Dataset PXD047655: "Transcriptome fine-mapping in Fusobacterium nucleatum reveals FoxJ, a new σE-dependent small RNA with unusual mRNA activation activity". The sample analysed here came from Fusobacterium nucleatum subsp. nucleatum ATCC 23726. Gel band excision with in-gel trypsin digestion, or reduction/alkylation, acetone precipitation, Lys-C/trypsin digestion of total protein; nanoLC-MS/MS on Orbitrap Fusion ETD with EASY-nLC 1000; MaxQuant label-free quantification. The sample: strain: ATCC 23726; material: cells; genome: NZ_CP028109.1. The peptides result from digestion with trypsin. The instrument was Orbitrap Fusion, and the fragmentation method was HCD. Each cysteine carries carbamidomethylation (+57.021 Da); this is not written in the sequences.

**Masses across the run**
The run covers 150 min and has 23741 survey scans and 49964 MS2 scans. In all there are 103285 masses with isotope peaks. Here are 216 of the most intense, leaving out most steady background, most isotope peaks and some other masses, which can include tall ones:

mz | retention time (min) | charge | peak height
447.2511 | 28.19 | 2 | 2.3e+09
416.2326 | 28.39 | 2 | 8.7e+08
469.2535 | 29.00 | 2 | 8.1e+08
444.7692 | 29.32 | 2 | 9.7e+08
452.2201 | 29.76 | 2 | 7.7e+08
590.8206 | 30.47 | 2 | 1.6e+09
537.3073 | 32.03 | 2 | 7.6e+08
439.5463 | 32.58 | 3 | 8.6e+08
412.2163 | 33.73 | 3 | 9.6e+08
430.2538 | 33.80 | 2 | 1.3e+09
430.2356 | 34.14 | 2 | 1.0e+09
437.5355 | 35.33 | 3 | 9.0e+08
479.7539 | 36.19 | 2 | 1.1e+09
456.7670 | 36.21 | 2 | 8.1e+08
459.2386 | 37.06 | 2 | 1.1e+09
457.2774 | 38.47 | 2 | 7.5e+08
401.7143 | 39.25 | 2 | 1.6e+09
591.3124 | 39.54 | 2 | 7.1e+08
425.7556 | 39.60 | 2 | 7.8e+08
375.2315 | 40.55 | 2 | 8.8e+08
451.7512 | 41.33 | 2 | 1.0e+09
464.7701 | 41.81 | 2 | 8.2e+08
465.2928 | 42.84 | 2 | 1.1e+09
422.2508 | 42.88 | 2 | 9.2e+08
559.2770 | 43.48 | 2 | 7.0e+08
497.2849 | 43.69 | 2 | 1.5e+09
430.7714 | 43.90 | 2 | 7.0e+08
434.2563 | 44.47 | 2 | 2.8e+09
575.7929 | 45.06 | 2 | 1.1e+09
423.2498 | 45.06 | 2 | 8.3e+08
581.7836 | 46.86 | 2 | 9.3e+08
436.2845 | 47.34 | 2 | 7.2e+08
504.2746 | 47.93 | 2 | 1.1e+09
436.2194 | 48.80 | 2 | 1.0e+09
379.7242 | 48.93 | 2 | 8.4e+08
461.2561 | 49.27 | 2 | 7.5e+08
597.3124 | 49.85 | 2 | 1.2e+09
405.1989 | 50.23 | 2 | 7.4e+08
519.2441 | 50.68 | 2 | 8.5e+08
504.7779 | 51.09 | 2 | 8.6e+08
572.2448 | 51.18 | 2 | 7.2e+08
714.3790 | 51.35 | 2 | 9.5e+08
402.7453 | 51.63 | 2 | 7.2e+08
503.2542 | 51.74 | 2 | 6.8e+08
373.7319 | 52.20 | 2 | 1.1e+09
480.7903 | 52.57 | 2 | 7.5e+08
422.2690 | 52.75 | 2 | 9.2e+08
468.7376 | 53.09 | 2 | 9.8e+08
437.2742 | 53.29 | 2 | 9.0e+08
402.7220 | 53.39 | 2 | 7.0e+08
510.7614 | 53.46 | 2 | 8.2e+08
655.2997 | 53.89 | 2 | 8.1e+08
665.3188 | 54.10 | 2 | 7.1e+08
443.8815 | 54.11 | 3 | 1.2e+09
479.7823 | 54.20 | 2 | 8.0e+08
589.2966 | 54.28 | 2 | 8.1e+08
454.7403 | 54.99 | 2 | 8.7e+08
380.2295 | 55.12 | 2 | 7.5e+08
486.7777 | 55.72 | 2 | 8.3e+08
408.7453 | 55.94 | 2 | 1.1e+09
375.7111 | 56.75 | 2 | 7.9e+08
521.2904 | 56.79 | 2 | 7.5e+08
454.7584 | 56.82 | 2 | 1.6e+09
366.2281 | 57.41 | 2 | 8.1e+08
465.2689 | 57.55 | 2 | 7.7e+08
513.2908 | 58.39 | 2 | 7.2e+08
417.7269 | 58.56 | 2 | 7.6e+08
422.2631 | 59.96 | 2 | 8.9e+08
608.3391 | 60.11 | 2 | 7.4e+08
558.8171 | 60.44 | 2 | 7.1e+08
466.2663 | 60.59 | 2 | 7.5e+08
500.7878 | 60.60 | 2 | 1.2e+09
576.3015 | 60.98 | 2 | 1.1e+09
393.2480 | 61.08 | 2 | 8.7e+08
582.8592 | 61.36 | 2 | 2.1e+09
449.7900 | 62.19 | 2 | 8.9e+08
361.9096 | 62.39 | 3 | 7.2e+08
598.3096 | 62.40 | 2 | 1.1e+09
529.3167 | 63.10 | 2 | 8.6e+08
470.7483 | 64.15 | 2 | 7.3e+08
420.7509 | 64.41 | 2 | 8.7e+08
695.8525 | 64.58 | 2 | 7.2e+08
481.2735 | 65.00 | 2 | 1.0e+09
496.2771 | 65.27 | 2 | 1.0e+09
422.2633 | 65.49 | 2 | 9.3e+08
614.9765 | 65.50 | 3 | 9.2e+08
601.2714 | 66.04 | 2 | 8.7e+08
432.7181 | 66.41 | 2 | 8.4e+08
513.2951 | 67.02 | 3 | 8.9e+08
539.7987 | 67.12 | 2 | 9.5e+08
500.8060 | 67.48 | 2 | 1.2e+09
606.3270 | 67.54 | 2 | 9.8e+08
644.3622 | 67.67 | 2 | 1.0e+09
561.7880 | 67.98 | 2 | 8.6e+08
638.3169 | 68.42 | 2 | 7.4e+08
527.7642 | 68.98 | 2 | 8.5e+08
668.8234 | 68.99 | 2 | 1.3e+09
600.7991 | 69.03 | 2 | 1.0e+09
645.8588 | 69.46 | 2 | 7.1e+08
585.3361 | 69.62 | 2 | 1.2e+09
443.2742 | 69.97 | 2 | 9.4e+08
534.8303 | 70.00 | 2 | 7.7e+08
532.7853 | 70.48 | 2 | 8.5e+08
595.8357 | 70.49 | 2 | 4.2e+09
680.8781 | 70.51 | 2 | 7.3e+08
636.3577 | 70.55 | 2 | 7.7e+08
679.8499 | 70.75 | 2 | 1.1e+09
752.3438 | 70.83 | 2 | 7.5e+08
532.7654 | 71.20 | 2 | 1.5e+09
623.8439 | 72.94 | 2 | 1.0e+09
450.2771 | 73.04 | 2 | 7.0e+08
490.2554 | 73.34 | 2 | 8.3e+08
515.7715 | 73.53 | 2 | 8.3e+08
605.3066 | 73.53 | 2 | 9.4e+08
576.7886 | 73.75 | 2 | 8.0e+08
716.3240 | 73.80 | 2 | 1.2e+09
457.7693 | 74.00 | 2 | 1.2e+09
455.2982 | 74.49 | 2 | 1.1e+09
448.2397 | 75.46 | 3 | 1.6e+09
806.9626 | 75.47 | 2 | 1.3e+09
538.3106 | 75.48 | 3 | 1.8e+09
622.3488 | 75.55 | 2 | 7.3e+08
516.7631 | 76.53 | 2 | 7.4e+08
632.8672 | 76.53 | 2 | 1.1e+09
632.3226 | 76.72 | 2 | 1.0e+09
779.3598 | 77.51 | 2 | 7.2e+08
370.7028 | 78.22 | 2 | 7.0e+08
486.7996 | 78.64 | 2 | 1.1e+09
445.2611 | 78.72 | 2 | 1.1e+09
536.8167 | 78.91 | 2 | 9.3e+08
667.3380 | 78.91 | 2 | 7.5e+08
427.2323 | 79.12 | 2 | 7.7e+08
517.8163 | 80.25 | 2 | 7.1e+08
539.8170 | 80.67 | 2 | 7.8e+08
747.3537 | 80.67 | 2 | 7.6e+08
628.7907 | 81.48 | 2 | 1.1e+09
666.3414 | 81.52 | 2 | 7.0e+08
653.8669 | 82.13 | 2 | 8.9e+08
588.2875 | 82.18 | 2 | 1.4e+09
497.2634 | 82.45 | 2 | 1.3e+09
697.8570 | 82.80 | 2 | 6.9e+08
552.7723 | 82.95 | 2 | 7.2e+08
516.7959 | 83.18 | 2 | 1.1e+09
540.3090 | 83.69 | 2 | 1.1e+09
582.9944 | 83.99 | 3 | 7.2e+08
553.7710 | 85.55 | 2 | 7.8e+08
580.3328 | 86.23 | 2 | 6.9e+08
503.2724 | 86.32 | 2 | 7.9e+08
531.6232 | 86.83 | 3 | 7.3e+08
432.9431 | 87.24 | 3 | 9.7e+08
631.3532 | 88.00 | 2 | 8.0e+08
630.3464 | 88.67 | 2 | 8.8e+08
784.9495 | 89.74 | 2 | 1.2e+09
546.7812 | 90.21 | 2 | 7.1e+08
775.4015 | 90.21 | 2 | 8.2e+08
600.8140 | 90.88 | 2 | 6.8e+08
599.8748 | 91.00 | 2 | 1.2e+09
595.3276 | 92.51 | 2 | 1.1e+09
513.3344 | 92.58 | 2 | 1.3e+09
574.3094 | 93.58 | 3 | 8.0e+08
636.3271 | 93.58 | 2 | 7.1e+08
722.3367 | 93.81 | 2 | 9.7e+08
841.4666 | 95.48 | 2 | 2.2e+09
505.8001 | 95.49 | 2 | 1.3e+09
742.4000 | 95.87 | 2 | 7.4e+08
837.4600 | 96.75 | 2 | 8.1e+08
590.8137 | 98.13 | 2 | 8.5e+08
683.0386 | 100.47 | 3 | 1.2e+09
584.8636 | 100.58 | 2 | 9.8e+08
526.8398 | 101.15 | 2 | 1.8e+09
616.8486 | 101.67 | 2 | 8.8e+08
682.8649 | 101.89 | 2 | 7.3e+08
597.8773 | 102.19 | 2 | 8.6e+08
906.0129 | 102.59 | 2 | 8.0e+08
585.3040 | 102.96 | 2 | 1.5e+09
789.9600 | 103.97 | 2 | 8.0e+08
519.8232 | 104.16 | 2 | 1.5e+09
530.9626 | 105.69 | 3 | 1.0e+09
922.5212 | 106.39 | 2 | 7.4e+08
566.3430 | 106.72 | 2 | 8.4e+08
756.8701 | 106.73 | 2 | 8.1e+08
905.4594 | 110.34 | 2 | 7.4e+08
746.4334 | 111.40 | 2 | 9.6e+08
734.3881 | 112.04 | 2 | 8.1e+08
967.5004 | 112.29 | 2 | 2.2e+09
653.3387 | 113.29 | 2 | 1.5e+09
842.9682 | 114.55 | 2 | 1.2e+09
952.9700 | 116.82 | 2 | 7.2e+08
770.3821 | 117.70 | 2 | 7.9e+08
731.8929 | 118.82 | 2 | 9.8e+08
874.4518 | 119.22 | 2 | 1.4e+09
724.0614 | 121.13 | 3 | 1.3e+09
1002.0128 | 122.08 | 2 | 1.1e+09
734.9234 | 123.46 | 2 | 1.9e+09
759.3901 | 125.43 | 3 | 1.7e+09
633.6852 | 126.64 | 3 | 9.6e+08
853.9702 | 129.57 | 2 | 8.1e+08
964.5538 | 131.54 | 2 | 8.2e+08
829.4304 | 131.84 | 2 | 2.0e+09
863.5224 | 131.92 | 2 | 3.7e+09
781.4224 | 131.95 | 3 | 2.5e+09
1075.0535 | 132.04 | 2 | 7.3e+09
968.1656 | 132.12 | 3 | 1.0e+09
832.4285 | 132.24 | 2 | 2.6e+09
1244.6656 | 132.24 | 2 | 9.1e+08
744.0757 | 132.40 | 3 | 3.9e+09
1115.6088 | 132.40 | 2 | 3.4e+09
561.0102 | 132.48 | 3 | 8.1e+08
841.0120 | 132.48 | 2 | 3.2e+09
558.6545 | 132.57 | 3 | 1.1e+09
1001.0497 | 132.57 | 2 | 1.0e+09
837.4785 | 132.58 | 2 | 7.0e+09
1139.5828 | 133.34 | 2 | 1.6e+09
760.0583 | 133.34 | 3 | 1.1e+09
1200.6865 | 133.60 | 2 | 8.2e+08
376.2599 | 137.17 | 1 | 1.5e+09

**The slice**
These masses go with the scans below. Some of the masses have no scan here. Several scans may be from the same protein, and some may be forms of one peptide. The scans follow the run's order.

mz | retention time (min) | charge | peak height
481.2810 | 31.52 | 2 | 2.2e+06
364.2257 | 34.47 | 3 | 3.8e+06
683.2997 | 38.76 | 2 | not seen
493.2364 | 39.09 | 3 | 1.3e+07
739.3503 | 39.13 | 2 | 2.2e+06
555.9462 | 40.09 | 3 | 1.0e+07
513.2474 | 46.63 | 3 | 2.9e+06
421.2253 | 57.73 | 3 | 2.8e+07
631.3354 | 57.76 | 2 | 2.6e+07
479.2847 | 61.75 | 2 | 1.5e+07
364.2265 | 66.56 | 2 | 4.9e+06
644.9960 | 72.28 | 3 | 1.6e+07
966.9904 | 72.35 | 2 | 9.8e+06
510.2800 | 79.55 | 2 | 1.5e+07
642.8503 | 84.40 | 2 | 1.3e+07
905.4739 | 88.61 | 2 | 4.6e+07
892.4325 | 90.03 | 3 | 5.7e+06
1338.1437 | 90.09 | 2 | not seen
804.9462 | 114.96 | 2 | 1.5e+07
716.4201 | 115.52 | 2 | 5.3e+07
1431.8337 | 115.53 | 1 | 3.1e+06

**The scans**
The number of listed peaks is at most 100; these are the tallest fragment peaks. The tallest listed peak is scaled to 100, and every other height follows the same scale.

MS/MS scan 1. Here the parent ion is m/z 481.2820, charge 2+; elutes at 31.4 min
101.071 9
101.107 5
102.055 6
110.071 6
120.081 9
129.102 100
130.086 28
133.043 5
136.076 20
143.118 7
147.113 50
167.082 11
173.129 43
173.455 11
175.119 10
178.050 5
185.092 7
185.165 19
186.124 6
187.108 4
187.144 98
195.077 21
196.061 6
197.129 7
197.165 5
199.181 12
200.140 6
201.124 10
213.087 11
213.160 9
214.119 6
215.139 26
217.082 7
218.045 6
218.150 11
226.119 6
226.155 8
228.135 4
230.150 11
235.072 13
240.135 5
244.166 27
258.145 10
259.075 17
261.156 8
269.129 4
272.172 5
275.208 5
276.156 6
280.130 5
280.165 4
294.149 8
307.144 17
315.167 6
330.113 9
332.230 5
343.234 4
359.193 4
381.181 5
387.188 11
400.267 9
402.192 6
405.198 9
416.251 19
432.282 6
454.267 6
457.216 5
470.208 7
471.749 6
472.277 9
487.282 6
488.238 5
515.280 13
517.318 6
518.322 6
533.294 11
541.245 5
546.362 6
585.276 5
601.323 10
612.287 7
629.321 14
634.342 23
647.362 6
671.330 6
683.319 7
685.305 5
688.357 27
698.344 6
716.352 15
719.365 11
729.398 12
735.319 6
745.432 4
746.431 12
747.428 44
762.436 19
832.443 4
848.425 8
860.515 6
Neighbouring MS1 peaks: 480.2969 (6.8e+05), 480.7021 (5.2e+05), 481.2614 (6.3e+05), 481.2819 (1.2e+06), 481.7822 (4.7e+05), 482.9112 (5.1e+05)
Candidate sequences: {"TLLTKEEK": "99%"}
Ions assigned: y1 at 147.113; y2 at 276.156; y3 at 405.198; y4 at 533.294; y5 at 634.342; y6 at 747.428; y7 at 860.515; b2 at 215.139; y1-H2O at 129.102; y1-NH3 at 130.086; y2-H2O at 258.145; y3-H2O at 387.188; y4-H2O at 515.280; b2-H2O at 197.129; a2 at 187.144; prec-H2O^2 at 472.277; LTK internal at 343.234; TKE internal at 359.193; TKEE internal at 488.238; imm. K at 101.107; imm. E at 102.055

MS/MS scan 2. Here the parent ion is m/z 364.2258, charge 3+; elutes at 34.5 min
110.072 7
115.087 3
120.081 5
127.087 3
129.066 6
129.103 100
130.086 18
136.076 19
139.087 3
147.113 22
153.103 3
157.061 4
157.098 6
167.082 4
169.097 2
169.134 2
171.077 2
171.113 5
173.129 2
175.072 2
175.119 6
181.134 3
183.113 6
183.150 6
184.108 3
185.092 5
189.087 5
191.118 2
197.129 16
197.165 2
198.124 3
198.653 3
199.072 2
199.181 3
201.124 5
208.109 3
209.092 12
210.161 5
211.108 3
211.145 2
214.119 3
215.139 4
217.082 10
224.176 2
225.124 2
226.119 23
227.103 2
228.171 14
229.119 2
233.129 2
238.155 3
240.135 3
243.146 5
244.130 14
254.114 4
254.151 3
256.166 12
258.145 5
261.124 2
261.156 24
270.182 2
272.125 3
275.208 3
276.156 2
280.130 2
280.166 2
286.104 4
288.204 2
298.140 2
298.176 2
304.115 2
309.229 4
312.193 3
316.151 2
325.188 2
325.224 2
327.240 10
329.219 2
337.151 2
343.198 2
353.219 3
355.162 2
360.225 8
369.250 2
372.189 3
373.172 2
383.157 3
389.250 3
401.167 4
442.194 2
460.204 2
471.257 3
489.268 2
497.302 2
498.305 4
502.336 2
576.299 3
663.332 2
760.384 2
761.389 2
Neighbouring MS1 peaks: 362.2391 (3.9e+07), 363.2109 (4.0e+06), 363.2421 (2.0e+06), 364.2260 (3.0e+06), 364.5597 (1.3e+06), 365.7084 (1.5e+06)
Candidate sequences: {"KLSPYLNKK": "90%"}
Ions assigned: y1 at 147.113; y2 at 275.208; y3 at 389.250; y4 at 502.336; b3 at 329.219; y1-H2O at 129.103; y1-NH3 at 130.086; b2-H2O at 224.176; b3-NH3 at 312.193; b6-NH3^2 at 343.198; imm. Y at 136.076
Likely co-fragmented peptide: VKVPSSEVNK/3 at m/z 362.88, with b2 at 228.171; y2 at 261.156; b3 at 327.240; y3 at 360.225; y4 at 489.268; y5 at 576.299; y6 at 663.332; y7 at 760.384

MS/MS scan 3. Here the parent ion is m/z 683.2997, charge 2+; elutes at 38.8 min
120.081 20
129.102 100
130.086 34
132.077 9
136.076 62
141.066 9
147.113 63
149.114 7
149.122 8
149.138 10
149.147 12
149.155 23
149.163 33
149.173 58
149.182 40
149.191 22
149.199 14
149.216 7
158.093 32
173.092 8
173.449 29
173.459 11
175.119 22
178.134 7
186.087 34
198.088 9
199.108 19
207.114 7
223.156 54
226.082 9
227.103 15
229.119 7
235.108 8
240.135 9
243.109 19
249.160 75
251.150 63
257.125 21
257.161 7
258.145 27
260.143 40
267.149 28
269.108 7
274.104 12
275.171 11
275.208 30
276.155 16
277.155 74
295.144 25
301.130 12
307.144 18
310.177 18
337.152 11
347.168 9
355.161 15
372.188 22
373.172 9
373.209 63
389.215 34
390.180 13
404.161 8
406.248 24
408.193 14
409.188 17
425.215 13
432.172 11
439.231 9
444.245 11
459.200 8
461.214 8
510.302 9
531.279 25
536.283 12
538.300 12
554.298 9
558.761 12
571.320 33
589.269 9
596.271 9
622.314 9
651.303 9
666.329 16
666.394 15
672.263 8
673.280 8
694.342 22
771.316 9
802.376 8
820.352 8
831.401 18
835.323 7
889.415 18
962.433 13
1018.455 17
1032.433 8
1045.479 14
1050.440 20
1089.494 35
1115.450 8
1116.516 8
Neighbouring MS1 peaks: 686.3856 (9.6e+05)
Candidate sequences: {"NAAM[+15.9949]MHYSAPEK": "99%"}
Ions assigned: y1 at 147.113; y2 at 276.155; y3 at 373.209; y4 at 444.245; y5 at 531.279; y6 at 694.342; y7 at 831.401; y8 at 962.433; b2 at 186.087; b3 at 257.125; b4 at 404.161; b6 at 672.263; b7 at 835.323; y1-H2O at 129.102; y1-NH3 at 130.086; y2-H2O at 258.145; y9-CH4SO at 1045.479; y10-CH4SO at 1116.516; a2 at 158.093; prec-CH4SO^2 at 651.303; MHY internal at 432.172; HYSA internal at 459.200; imm. Y at 136.076
Likely co-fragmented peptide: IYAESNVQNGDR/2 at m/z 683.32, with y1 at 175.119; b2 at 277.155; y3 at 347.168; y4 at 461.214; y5 at 589.269; y7 at 802.376; y8 at 889.415; y9 at 1018.455; y10 at 1089.494

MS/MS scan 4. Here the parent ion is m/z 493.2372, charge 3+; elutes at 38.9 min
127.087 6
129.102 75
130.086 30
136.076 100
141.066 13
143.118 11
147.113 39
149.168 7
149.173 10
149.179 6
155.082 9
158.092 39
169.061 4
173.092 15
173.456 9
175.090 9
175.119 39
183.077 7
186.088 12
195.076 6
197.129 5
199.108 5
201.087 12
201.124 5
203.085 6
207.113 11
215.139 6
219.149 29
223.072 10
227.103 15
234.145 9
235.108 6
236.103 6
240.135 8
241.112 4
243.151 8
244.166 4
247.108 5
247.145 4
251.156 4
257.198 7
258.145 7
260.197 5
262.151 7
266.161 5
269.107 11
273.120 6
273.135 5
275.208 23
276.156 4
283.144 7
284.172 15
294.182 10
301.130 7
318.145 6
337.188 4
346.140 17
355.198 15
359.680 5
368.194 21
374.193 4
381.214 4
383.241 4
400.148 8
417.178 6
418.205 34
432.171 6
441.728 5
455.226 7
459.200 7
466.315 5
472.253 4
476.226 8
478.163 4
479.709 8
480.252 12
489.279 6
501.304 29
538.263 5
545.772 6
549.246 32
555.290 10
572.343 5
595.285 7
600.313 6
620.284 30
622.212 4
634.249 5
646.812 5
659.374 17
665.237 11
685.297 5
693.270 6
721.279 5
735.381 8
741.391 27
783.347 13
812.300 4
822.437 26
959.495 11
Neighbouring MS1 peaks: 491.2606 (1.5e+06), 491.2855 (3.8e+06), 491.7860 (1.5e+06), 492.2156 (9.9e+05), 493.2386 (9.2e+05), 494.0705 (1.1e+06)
Candidate sequences: {"NAAMMHYSAPEKK": "99%"}
Ions assigned: y1 at 147.113; y2 at 275.208; y4 at 501.304; y4^2 at 251.156; y5 at 572.343; y6 at 659.374; y7 at 822.437; y8 at 959.495; y8^2 at 480.252; y9^2 at 545.772; y11^2 at 646.812; y12^3 at 455.226; b2 at 186.088; y1-H2O at 129.102; y1-NH3 at 130.086; y2-H2O at 257.198; b2-NH3 at 169.061; a2 at 158.092; PEK-H2O internal at 337.188; PEK internal at 355.198; MMH internal at 400.148; MHY internal at 432.171; HYSA internal at 459.200; imm. Y at 136.076
Likely co-fragmented peptide: EAYAMGADR/2 at m/z 492.22, with y1 at 175.119; b2 at 201.087; y4 at 418.205; y5 at 549.246; y6 at 620.284; y7 at 783.347

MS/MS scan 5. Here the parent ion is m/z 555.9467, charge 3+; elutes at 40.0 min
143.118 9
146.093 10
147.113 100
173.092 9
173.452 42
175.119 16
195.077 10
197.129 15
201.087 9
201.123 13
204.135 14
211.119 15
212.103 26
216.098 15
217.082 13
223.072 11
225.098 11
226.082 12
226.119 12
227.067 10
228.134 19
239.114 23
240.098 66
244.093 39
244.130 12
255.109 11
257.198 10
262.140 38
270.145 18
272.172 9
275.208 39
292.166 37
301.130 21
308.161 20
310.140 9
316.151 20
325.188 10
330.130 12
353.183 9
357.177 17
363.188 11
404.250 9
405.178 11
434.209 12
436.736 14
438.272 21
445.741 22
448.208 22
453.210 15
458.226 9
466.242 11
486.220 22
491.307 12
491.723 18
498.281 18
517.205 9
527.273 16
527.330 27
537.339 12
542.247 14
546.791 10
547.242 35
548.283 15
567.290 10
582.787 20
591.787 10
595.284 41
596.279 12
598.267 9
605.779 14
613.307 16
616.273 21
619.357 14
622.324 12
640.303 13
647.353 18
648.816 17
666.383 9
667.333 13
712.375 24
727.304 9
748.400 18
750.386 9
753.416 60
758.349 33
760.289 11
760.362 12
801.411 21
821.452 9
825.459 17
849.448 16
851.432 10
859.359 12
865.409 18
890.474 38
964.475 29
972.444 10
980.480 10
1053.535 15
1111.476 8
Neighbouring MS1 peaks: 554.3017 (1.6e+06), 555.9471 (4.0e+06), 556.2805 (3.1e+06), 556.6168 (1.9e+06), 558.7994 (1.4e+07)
Candidate sequences: {"QQLNEYHSEVYKK": "99%"}
Ions assigned: y1 at 147.113; y2 at 275.208; y3 at 438.272; y4 at 537.339; y5 at 666.383; y6 at 753.416; y7 at 890.474; y7^2 at 445.741; y8 at 1053.535; y8^2 at 527.273; y10^2 at 648.816; b12^2 at 760.362; y2-H2O at 257.198; y7-H2O^2 at 436.736; y9-H2O^2 at 582.787; y10-NH3^2 at 640.303; b2-H2O at 239.114; b2-NH3 at 240.098; b3-NH3 at 353.183; b4-H2O at 466.242; b5-H2O at 595.284; b6-H2O at 758.349; b7-H2O^2 at 448.208; b8-H2O^2 at 491.723; b9-H2O at 1111.476; b10-H2O^2 at 605.779; SEV internal at 316.151; LNE internal at 357.177; HSEV internal at 453.210; EYHS internal at 517.205

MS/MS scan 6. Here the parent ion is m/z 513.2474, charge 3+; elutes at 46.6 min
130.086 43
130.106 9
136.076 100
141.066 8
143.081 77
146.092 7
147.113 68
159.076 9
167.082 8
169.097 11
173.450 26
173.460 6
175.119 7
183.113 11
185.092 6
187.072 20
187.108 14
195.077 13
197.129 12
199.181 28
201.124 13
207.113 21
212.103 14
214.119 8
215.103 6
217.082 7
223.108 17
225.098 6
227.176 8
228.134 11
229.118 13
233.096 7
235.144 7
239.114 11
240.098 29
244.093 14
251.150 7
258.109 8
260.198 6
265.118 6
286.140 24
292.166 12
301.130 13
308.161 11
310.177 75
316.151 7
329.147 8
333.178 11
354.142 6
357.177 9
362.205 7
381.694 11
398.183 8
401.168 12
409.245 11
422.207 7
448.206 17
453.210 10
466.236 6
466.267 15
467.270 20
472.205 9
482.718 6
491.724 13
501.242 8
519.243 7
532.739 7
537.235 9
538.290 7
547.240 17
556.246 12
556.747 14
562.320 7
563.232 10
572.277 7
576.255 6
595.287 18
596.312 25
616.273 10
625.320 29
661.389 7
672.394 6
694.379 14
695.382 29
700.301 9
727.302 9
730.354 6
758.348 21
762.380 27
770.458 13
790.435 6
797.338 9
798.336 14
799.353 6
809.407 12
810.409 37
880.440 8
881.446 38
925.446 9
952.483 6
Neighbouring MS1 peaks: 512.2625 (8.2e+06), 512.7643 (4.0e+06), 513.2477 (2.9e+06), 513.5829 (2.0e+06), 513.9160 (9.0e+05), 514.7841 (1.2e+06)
Compared with scan 5, the neutral mass is about 128.10 Da lighter. Shared peaks include that scan's y1. Shifted by that mass: that scan's y3 to 310.177 (y2 here), y4 to 409.245 (y3 here), y5 to 538.290 (y4 here), y6 to 625.320 (y5 here), y7 to 762.380 (y6 here).
Candidate sequences: {"QQLNEYHSEVYK": "99%"}
Ions assigned: y1 at 147.113; y2 at 310.177; y3 at 409.245; y4 at 538.290; y5 at 625.320; y6 at 762.380; y6^2 at 381.694; y7 at 925.446; y1-NH3 at 130.086; y2-H2O at 292.166; y9-NH3^2 at 576.255; b2-H2O at 239.114; b2-NH3 at 240.098; b5-H2O at 595.287; b6-H2O at 758.348; b7-H2O^2 at 448.206; b8-H2O^2 at 491.724; b9-H2O^2 at 556.246; SEV internal at 316.151; HSE internal at 354.142; LNE internal at 357.177; HSEV internal at 453.210; imm. Y at 136.076; b9-H2O^2+i at 556.747
Likely co-fragmented peptide: AAADVEGVYK/2 at m/z 511.76, with b2 at 143.081; b3 at 214.119; b4 at 329.147; y4 at 466.267; y6 at 694.379; y7 at 809.407; y8 at 880.440

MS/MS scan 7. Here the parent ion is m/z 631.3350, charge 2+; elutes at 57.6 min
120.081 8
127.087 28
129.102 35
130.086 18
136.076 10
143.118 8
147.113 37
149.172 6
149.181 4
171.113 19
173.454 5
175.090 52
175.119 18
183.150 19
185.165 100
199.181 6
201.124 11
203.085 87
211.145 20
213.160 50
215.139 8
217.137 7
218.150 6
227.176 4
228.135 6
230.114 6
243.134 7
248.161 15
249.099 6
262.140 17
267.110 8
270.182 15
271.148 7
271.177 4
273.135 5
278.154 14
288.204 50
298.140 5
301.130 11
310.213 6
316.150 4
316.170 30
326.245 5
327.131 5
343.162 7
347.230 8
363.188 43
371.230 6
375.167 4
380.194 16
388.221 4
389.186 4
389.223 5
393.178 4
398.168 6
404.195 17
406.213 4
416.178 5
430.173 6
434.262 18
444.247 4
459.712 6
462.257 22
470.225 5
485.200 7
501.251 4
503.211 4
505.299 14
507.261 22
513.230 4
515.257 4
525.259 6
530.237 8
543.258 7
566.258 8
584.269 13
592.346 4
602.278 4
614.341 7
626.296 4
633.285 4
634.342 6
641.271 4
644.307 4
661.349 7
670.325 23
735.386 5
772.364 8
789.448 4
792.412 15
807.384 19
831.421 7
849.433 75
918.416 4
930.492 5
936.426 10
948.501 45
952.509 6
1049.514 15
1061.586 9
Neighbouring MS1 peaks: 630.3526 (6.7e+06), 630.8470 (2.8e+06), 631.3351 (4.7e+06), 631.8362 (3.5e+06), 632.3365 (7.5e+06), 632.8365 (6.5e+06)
Candidate sequences: {"VILEHYTQMK": "99%"}
Ions assigned: y1 at 147.113; y2 at 278.154; y3 at 406.213; y4 at 507.261; y5 at 670.325; y6 at 807.384; y6^2 at 404.195; y7 at 936.426; y8 at 1049.514; y8^2 at 525.259; b2 at 213.160; b3 at 326.245; b5 at 592.346; y1-H2O at 129.102; y1-NH3 at 130.086; y3-NH3 at 389.186; y7-H2O at 918.416; y7-H2O^2 at 459.712; a2 at 185.165; YTQ-H2O internal at 375.167; LEH internal at 380.194; YTQ internal at 393.178; EHY internal at 430.173; HYTQ internal at 530.237; LEHY internal at 543.258; imm. Y at 136.076

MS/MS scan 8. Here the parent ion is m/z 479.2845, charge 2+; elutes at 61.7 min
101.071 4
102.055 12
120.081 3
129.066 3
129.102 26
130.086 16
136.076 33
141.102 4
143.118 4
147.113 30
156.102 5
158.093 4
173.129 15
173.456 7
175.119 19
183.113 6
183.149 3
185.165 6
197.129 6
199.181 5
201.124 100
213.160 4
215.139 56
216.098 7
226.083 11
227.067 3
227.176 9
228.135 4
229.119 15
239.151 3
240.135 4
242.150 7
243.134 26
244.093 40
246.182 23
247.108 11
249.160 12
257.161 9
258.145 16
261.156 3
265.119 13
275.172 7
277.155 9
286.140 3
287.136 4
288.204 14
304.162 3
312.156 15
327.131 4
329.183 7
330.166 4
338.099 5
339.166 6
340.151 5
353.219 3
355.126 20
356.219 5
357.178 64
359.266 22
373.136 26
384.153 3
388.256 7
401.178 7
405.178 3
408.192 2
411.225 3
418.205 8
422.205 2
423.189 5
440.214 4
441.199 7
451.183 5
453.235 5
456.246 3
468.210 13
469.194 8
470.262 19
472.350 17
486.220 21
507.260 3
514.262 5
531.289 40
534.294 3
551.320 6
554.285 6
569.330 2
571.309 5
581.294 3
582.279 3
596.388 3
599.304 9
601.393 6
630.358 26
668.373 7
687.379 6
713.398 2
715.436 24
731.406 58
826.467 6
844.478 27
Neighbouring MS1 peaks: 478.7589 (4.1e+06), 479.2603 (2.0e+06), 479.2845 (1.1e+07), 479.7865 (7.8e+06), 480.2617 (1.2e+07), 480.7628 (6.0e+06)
Candidate sequences: {"IENELLVK": "99%"}
Ions assigned: y1 at 147.113; y2 at 246.182; y3 at 359.266; y4 at 472.350; y5 at 601.393; y6 at 715.436; y7 at 844.478; b2 at 243.134; b3 at 357.178; b4 at 486.220; b5 at 599.304; y1-H2O at 129.102; y1-NH3 at 130.086; y7-H2O at 826.467; b3-H2O at 339.166; b3-NH3 at 340.151; b4-H2O at 468.210; b4-NH3 at 469.194; b5-H2O at 581.294; b5-NH3 at 582.279; a2 at 215.139; a3 at 329.183; a5 at 571.309; ENE-H2O internal at 355.126; ELL internal at 356.219; ENE internal at 373.136; NELL internal at 470.262; imm. E at 102.055
Likely co-fragmented peptide: DITVLNER/2 at m/z 480.26, with y1 at 175.119; b2 at 229.119; y2 at 304.162; b3 at 330.166; y3 at 418.205; y4 at 531.289; y5 at 630.358; y6 at 731.406

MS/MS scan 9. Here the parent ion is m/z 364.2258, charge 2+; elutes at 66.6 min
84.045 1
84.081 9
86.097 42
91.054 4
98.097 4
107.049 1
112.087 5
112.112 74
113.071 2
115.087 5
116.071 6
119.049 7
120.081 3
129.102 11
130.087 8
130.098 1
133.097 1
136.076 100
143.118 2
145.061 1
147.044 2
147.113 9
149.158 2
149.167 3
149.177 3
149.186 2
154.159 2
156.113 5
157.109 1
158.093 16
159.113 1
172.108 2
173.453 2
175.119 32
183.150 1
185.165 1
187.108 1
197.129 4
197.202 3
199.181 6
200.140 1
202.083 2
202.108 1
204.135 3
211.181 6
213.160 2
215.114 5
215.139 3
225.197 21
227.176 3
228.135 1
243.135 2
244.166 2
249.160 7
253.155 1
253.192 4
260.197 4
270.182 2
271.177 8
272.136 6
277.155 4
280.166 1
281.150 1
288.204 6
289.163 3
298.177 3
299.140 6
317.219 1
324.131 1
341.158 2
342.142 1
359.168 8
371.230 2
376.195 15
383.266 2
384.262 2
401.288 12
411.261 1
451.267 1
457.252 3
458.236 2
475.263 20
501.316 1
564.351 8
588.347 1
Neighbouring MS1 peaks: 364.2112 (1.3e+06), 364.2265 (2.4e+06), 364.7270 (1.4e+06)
Candidate sequences: no peptide assigned

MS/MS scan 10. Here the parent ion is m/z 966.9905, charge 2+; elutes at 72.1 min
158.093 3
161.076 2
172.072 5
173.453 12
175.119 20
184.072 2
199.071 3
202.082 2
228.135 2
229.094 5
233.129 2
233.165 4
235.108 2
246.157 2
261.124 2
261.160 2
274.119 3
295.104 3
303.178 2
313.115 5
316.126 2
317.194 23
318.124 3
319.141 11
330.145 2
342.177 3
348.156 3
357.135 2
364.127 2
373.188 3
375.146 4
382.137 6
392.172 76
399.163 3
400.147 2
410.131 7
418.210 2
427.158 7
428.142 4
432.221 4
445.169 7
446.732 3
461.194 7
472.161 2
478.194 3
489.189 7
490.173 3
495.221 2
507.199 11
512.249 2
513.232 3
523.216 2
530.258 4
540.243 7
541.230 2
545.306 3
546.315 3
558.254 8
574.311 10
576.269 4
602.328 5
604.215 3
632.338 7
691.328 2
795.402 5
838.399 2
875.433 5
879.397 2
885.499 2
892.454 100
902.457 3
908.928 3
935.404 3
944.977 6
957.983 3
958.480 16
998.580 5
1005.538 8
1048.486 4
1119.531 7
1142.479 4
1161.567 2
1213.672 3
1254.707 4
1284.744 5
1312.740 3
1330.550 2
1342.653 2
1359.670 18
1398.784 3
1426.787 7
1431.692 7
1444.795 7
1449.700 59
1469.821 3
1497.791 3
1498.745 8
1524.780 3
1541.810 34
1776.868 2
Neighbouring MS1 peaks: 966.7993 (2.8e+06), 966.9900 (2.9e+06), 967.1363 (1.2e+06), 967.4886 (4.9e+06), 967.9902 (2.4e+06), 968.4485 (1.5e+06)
Candidate sequences: {"GNFVRPTLITNVNN[+0.9840]GCR": "99%"}
Ions assigned: y1 at 175.119; y3 at 392.172; y4 at 507.199; y8 at 935.404; y9 at 1048.486; y10 at 1161.567; y12 at 1359.670; b2 at 172.072; b3 at 319.141; b4 at 418.210; b5 at 574.311; b8 at 885.499; b9 at 998.580; b11 at 1213.672; b12 at 1312.740; b13 at 1426.787; b14 at 1541.810; y1-NH3 at 158.093; y2-NH3 at 318.124; y3-NH3 at 375.146; y4-H2O at 489.189; y4-NH3 at 490.173; y5-NH3 at 604.215; y12-NH3 at 1342.653; y13-NH3 at 1498.745; b14-NH3 at 1524.780; a5 at 546.315; a12 at 1284.744; a13 at 1398.784; prec-H2O^2 at 957.983; prec-NH3^2 at 958.480

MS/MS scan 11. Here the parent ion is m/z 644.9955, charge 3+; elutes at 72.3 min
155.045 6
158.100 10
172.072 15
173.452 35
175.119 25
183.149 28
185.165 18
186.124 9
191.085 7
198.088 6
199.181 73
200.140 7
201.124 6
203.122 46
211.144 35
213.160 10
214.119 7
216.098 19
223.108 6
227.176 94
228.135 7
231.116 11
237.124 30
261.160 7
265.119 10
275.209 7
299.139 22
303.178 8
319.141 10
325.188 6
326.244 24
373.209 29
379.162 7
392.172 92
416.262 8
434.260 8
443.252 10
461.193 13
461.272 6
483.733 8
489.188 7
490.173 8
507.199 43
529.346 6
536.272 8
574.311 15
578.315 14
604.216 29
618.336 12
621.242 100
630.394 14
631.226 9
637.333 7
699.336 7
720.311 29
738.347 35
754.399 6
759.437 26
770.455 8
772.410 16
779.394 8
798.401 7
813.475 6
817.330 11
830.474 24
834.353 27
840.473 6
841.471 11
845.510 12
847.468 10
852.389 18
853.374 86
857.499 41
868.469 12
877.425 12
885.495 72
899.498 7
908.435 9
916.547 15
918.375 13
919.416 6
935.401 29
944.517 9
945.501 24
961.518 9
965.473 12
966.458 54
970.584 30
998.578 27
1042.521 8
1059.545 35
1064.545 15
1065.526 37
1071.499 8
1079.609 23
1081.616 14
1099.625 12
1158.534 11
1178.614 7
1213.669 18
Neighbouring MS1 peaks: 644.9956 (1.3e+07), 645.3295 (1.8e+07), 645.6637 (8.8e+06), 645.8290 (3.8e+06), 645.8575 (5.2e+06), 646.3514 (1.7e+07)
The same neutral mass as scan 10, at another charge and at about the same time. The peaks in common include scan 10's b5, b8, b9, b11, y1, y3, y4 and y8.
Candidate sequences: {"GNFVRPTLITNVNN[+0.9840]GCR": "99%"}
Ions assigned: y1 at 175.119; y3 at 392.172; y4 at 507.199; y5 at 621.242; y6 at 720.311; y7 at 834.353; y8 at 935.401; b2 at 172.072; b3 at 319.141; b5 at 574.311; b7 at 772.410; b8 at 885.495; b8^2 at 443.252; b9 at 998.578; b10 at 1099.625; b11 at 1213.669; y4-H2O at 489.188; y4-NH3 at 490.173; y5-NH3 at 604.216; y7-NH3 at 817.330; y8-NH3 at 918.375; b2-NH3 at 155.045; b7-H2O at 754.399; b8-NH3 at 868.469; b10-H2O at 1081.616; a8 at 857.499; a9 at 970.584

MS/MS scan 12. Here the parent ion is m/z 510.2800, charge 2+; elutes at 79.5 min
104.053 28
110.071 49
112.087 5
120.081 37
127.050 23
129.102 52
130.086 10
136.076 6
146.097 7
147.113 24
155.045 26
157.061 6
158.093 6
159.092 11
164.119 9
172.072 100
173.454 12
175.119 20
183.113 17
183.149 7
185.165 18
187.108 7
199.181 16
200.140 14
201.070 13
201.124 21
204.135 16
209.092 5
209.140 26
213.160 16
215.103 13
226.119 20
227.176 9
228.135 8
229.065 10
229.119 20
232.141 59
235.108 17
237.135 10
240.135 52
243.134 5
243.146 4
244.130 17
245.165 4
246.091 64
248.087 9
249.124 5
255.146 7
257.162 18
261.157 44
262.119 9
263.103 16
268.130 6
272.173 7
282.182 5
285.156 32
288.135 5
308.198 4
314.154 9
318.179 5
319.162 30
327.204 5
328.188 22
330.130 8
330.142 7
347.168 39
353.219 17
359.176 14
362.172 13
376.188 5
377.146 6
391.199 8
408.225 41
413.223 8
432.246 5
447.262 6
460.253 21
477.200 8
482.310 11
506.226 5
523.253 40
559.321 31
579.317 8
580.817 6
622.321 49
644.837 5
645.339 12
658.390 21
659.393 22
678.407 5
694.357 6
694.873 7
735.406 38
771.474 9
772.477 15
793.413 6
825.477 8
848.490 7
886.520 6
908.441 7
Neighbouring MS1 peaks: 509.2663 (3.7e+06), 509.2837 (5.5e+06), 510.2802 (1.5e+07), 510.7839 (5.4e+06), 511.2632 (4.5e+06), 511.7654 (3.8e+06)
Candidate sequences: {"GNILVDFNK": "99%"}
Ions assigned: y1 at 147.113; y2 at 261.157; y3 at 408.225; y4 at 523.253; y5 at 622.321; y6 at 735.406; y7 at 848.490; b2 at 172.072; b3 at 285.156; y1-H2O at 129.102; y1-NH3 at 130.086; y2-H2O at 243.146; y2-NH3 at 244.130; y3-NH3 at 391.199; y4-NH3 at 506.226; b2-NH3 at 155.045; b3-NH3 at 268.130; a3 at 257.162; LVD internal at 328.188; VDF internal at 362.172; DFN internal at 377.146; imm. F at 120.081

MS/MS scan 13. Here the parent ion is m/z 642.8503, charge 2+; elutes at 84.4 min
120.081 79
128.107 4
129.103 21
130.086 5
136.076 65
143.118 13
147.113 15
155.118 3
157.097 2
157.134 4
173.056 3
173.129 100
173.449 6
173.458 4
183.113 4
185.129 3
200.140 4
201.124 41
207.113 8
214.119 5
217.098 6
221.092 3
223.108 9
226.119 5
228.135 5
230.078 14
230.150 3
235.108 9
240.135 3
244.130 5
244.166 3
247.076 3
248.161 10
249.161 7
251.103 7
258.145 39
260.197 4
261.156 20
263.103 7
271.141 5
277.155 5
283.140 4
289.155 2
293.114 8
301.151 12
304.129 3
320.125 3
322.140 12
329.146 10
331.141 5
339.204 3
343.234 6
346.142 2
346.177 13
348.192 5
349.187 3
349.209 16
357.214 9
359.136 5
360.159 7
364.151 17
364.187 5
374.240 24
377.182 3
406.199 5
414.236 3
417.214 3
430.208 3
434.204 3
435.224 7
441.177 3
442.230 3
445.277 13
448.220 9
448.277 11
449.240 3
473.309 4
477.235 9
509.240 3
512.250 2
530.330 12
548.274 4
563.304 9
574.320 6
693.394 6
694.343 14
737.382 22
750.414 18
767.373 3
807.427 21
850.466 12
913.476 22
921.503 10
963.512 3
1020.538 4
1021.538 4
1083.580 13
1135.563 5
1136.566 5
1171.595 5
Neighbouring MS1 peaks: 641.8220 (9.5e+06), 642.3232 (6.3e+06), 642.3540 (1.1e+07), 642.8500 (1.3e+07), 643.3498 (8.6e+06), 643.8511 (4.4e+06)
Candidate sequences: {"ISYAIYEAINK": "90%"}
Ions assigned: y1 at 147.113; y2 at 261.156; y3 at 374.240; y4 at 445.277; y5 at 574.320; y6 at 737.382; y7 at 850.466; y8 at 921.503; y10 at 1171.595; b2 at 201.124; b3 at 364.187; b4 at 435.224; y1-H2O at 129.103; y1-NH3 at 130.086; y2-NH3 at 244.130; y3-NH3 at 357.214; b2-H2O at 183.113; b3-H2O at 346.177; b4-H2O at 417.214; a2 at 173.129; SYA-H2O internal at 304.129; SYA internal at 322.140; YEA-H2O internal at 346.142; YAI internal at 348.192; YEA internal at 364.151; IYE internal at 406.199; AIYE internal at 477.235; imm. Y at 136.076
Likely co-fragmented peptide: TVGIYGYGVNLK/2 at m/z 642.35, with b3 at 258.145; y2 at 260.197; y4 at 473.309; y5 at 530.330; y6 at 693.394; y7 at 750.414; y8 at 913.476; y10 at 1083.580

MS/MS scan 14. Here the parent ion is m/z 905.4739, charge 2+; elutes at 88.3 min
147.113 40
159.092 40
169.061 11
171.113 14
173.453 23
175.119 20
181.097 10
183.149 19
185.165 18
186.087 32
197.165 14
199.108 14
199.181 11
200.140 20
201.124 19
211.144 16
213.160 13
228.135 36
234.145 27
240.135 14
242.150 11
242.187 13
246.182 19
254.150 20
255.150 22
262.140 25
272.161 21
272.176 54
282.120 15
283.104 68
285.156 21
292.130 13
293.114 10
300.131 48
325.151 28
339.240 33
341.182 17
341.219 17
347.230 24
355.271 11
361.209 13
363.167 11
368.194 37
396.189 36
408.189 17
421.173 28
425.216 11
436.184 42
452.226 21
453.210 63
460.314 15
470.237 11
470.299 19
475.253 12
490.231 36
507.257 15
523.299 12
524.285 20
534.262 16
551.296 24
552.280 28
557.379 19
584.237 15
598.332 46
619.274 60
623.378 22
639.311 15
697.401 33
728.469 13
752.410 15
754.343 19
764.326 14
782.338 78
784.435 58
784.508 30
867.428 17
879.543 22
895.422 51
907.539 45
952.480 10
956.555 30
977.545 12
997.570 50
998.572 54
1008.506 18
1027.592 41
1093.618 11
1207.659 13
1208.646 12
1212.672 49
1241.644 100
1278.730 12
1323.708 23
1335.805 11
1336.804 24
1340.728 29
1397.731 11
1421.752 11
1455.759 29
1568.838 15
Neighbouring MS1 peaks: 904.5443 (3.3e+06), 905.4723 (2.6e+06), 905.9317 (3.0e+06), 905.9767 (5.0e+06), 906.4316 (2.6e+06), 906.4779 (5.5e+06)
Candidate sequences: {"QGNLGVPTYQEYIISK": "99%"}
Ions assigned: y1 at 147.113; y2 at 234.145; y3 at 347.230; y4 at 460.314; y5 at 623.378; y10 at 1241.644; y12 at 1397.731; b2 at 186.087; b3 at 300.131; b5 at 470.237; b2-NH3 at 169.061; b3-H2O at 282.120; b3-NH3 at 283.104; b4-NH3 at 396.189; b5-H2O at 452.226; b5-NH3 at 453.210; b6-H2O at 551.296; b6-NH3 at 552.280; GVP internal at 254.150; GNL internal at 285.156; YQE internal at 421.173; PTYQ internal at 490.231; YQEY internal at 584.237; PTYQE internal at 619.274; PTYQEY internal at 782.338

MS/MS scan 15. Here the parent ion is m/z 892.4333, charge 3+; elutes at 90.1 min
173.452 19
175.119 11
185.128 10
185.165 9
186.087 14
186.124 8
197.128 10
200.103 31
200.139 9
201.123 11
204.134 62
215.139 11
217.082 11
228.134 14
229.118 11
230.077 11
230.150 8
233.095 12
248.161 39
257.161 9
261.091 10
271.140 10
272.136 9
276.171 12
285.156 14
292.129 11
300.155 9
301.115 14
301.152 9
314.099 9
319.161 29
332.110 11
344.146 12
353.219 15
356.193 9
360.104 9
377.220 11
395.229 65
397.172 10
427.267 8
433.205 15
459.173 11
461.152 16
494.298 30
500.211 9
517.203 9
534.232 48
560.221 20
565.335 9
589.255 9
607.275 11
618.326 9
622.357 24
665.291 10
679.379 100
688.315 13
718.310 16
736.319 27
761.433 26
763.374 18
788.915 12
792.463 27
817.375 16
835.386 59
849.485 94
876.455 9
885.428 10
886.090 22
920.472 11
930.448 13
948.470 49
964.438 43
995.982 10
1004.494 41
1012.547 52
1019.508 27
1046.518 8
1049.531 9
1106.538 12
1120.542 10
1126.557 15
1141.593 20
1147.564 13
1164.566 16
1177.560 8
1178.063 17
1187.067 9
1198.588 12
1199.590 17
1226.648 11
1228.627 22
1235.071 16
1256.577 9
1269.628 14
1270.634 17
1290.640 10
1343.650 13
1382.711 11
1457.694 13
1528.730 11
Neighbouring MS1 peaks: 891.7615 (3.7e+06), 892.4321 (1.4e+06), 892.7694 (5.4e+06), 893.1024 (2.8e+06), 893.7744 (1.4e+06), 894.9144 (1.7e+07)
Candidate sequences: {"FKTDDEVIAQANDSEYGLGGAVFTK": "99%"}
Ions assigned: y2 at 248.161; y3 at 395.229; y4 at 494.298; y5 at 565.335; y6 at 622.357; y7 at 679.379; y8 at 792.463; y9 at 849.485; y10 at 1012.547; y11 at 1141.593; y12 at 1228.627; y13 at 1343.650; y14 at 1457.694; y15 at 1528.730; b2 at 276.171; b3 at 377.220; b5 at 607.275; b6 at 736.319; b7 at 835.386; b8 at 948.470; b9 at 1019.508; b10 at 1147.564; y2-H2O at 230.150; b6-H2O at 718.310; b7-H2O at 817.375; b24-NH3^2 at 1256.577; a8 at 920.472; IA internal at 185.128; AN internal at 186.087; AQ internal at 200.103; EV-CO internal at 201.123; TD internal at 217.082; GLG internal at 228.134; EV internal at 229.118; ND internal at 230.077; AQA internal at 271.140; GLGG internal at 285.156; AND internal at 301.115; TDD-H2O internal at 314.099; TDD internal at 332.110; DEV internal at 344.146; DDE internal at 360.104; DDEV internal at 459.173; TDDE internal at 461.152
Likely co-fragmented peptide: RDFDTTLDLTQIRPYGDTMNDGK/3 at m/z 891.43, with y2 at 204.134; b2 at 272.136; y3 at 319.161; y4 at 433.205; b4 at 534.232; y6 at 665.291; b8 at 964.438

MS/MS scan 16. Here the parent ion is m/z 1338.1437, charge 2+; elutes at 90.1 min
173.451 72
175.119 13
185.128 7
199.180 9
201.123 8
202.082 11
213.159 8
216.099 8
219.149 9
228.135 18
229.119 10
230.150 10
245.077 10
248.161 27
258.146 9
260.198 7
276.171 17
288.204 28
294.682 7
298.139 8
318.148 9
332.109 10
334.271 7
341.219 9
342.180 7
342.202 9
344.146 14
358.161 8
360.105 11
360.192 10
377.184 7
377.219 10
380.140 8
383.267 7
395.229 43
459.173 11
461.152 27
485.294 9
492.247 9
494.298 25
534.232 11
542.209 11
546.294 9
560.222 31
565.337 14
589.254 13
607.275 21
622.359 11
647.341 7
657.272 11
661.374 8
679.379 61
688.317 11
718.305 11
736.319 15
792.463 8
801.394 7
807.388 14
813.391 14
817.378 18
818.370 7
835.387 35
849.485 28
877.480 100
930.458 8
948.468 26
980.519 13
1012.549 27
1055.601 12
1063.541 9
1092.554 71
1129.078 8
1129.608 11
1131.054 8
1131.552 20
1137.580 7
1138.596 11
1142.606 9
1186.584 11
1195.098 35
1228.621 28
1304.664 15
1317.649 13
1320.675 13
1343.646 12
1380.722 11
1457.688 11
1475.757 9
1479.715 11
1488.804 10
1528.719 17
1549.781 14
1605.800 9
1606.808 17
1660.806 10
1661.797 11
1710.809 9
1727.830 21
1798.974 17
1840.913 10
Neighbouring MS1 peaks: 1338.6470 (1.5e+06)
The same neutral mass as scan 15, at another charge and at about the same time. Recurring here: scan 15's y7, y8, y9, y10, y12, y13, y14 and y15.
Candidate sequences: {"FKTDDEVIAQANDSEYGLGGAVFTK": "99%"}
Ions assigned: y2 at 248.161; y3 at 395.229; y4 at 494.298; y5 at 565.337; y6 at 622.359; y7 at 679.379; y8 at 792.463; y9 at 849.485; y10 at 1012.549; y12 at 1228.621; y13 at 1343.646; y14 at 1457.688; y15 at 1528.719; y17 at 1727.830; y18 at 1840.913; b2 at 276.171; b3 at 377.219; b4 at 492.247; b5 at 607.275; b6 at 736.319; b7 at 835.387; b8 at 948.468; y2-H2O at 230.150; y7-H2O at 661.374; y17-NH3 at 1710.809; b3-NH3 at 360.192; b6-H2O at 718.305; b7-H2O at 817.378; b8-H2O at 930.458; a7 at 807.388; GLG internal at 228.135; TDD internal at 332.109; EVI internal at 342.202; DEV internal at 344.146; DDE internal at 360.105; DDEV internal at 459.173; TDDE internal at 461.152

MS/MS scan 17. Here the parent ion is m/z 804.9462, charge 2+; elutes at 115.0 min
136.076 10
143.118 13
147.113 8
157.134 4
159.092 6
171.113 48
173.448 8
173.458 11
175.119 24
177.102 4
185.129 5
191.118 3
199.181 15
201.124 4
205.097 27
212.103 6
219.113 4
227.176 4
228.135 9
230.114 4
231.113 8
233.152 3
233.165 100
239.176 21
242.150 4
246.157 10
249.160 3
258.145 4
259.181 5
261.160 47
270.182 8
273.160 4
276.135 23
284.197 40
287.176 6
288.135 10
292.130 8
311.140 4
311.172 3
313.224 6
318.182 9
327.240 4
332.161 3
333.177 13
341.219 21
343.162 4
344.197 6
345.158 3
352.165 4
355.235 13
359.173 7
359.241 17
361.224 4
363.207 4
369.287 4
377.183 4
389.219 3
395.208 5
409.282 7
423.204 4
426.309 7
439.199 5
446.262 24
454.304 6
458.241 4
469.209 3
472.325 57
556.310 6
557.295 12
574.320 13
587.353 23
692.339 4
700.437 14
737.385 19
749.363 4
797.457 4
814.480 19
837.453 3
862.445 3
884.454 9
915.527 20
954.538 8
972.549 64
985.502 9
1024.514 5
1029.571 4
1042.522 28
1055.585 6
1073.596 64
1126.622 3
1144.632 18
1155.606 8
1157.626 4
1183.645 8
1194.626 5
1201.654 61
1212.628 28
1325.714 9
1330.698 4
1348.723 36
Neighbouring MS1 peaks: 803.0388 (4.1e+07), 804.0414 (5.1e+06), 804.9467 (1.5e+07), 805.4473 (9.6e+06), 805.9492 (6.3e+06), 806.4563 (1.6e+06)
Candidate sequences: {"FLFGATGTNLDILAR": "90%"}
Ions assigned: y1 at 175.119; y2 at 246.157; y3 at 359.241; y4 at 472.325; y5 at 587.353; y6 at 700.437; y7 at 814.480; y8 at 915.527; y9 at 972.549; y10 at 1073.596; y11 at 1144.632; y12 at 1201.654; y13 at 1348.723; b2 at 261.160; y7-NH3 at 797.457; y9-H2O at 954.538; y10-H2O at 1055.585; y11-H2O at 1126.622; y12-H2O at 1183.645; a2 at 233.165; LA-CO internal at 157.134; FG-CO internal at 177.102; LA internal at 185.129; IL-CO internal at 199.181; FG internal at 205.097; GAT-H2O internal at 212.103; IL internal at 227.176; NL internal at 228.135; GAT internal at 230.114; FGA internal at 276.135; LFG internal at 318.182; NLD internal at 343.162; FGAT internal at 377.183; LFGA internal at 389.219
Likely co-fragmented peptide: VAIIGLGTFYQLGEK/2 at m/z 804.95, with y1 at 147.113; b2 at 171.113; b3 at 284.197; y3 at 333.177; y4 at 446.262; b5 at 454.304; y5 at 574.320; y6 at 737.385; y7 at 884.454; y8 at 985.502; y9 at 1042.522; y10 at 1155.606; y11 at 1212.628; y12 at 1325.714

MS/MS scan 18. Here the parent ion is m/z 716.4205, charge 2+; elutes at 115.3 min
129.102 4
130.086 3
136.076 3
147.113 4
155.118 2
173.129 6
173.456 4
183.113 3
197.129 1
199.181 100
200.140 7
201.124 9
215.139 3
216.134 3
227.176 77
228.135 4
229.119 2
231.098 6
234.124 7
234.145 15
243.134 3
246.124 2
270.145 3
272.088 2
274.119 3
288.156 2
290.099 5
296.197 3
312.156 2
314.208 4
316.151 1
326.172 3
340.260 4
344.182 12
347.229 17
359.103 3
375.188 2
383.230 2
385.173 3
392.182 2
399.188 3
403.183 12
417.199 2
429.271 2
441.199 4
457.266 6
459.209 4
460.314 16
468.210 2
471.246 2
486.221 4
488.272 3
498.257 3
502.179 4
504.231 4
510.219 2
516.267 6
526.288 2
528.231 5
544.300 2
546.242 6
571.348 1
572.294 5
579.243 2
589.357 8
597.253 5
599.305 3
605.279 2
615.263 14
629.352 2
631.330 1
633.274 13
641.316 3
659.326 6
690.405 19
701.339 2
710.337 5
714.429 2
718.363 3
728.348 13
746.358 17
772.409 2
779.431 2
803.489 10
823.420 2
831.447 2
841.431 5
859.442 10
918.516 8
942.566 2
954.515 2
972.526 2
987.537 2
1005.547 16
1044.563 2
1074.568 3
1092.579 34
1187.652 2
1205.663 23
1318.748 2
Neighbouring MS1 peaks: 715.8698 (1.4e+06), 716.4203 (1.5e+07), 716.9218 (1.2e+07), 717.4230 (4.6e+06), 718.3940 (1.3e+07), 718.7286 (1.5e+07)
Candidate sequences: {"ILLSSDITEILSK": "99%"}
Ions assigned: y1 at 147.113; y2 at 234.145; y3 at 347.229; y4 at 460.314; y5 at 589.357; y6 at 690.405; y7 at 803.489; y8 at 918.516; y9 at 1005.547; y10 at 1092.579; y11 at 1205.663; y12 at 1318.748; b2 at 227.176; b3 at 340.260; b6 at 629.352; b9 at 972.526; y1-H2O at 129.102; y1-NH3 at 130.086; y2-H2O at 216.134; y5-H2O at 571.348; y9-H2O at 987.537; y10-H2O at 1074.568; y11-H2O at 1187.652; b9-H2O at 954.515; a2 at 199.181; LS-CO internal at 173.129; LS-H2O internal at 183.113; IT-H2O internal at 197.129; LS internal at 201.124; IT internal at 215.139; DI internal at 229.119; TE internal at 231.098; EI internal at 243.134; LSS-H2O internal at 270.145; SSD-H2O internal at 272.088; LSS internal at 288.156; SSD internal at 290.099; LLS-H2O internal at 296.197; LLS internal at 314.208; SDI internal at 316.151; ITE-H2O internal at 326.172; ITE internal at 344.182; LSSD internal at 403.183; SDIT internal at 417.199; ITEI internal at 457.266; DITE internal at 459.209

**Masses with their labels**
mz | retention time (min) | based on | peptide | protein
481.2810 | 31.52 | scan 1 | TLLTKEEK | Creatinase (D5RD93)
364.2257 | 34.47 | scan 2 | KLSPYLNKK | Creatinase (D5RD93)
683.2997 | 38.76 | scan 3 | NAAM[+15.9949]MHYSAPEK | Creatinase (D5RD93)
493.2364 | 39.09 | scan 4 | NAAMMHYSAPEKK | Creatinase (D5RD93)
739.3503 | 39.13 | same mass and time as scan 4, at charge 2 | NAAMMHYSAPEKK | Creatinase (D5RD93)
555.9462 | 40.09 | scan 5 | QQLNEYHSEVYKK | Creatinase (D5RD93)
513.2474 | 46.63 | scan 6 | QQLNEYHSEVYK | Creatinase (D5RD93)
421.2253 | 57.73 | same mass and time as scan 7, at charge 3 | VILEHYTQMK | aldA
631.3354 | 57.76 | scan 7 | VILEHYTQMK | aldA
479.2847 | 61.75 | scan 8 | IENELLVK | Creatinase (D5RD93)
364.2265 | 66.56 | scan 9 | unassigned | -
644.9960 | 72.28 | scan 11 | GNFVRPTLITNVNN[+0.9840]GCR | aldA
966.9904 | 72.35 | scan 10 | GNFVRPTLITNVNN[+0.9840]GCR | aldA
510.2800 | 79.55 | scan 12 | GNILVDFNK | Creatinase (D5RD93)
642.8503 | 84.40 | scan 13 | ISYAIYEAINK | Creatinase (D5RD93)
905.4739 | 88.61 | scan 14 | QGNLGVPTYQEYIISK | Creatinase (D5RD93)
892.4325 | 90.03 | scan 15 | FKTDDEVIAQANDSEYGLGGAVFTK | aldA
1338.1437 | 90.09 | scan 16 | FKTDDEVIAQANDSEYGLGGAVFTK | aldA
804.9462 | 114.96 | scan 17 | FLFGATGTNLDILAR | Creatinase (D5RD93)
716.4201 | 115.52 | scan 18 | ILLSSDITEILSK | Creatinase (D5RD93)
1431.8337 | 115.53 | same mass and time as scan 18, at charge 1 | ILLSSDITEILSK | Creatinase (D5RD93)

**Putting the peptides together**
- Scans 1, 2, 3, 4, 5, 6, 8, 12, 13, 14, 17 and 18: 12 peptides of Creatinase (HMPREF0397_1178, D5RD93). These scans cover residues 88-103, 116-128, 260-279, 364-376, 432-446, 508-515 and 544-572 of its 584 residues.
- Scans 7, 10, 11, 15 and 16: 3 peptides of Aldehyde dehydrogenase (NAD) family protein (aldA, D5RD92). These scans cover residues 366-382, 398-422 and 468-477 of its 491 residues.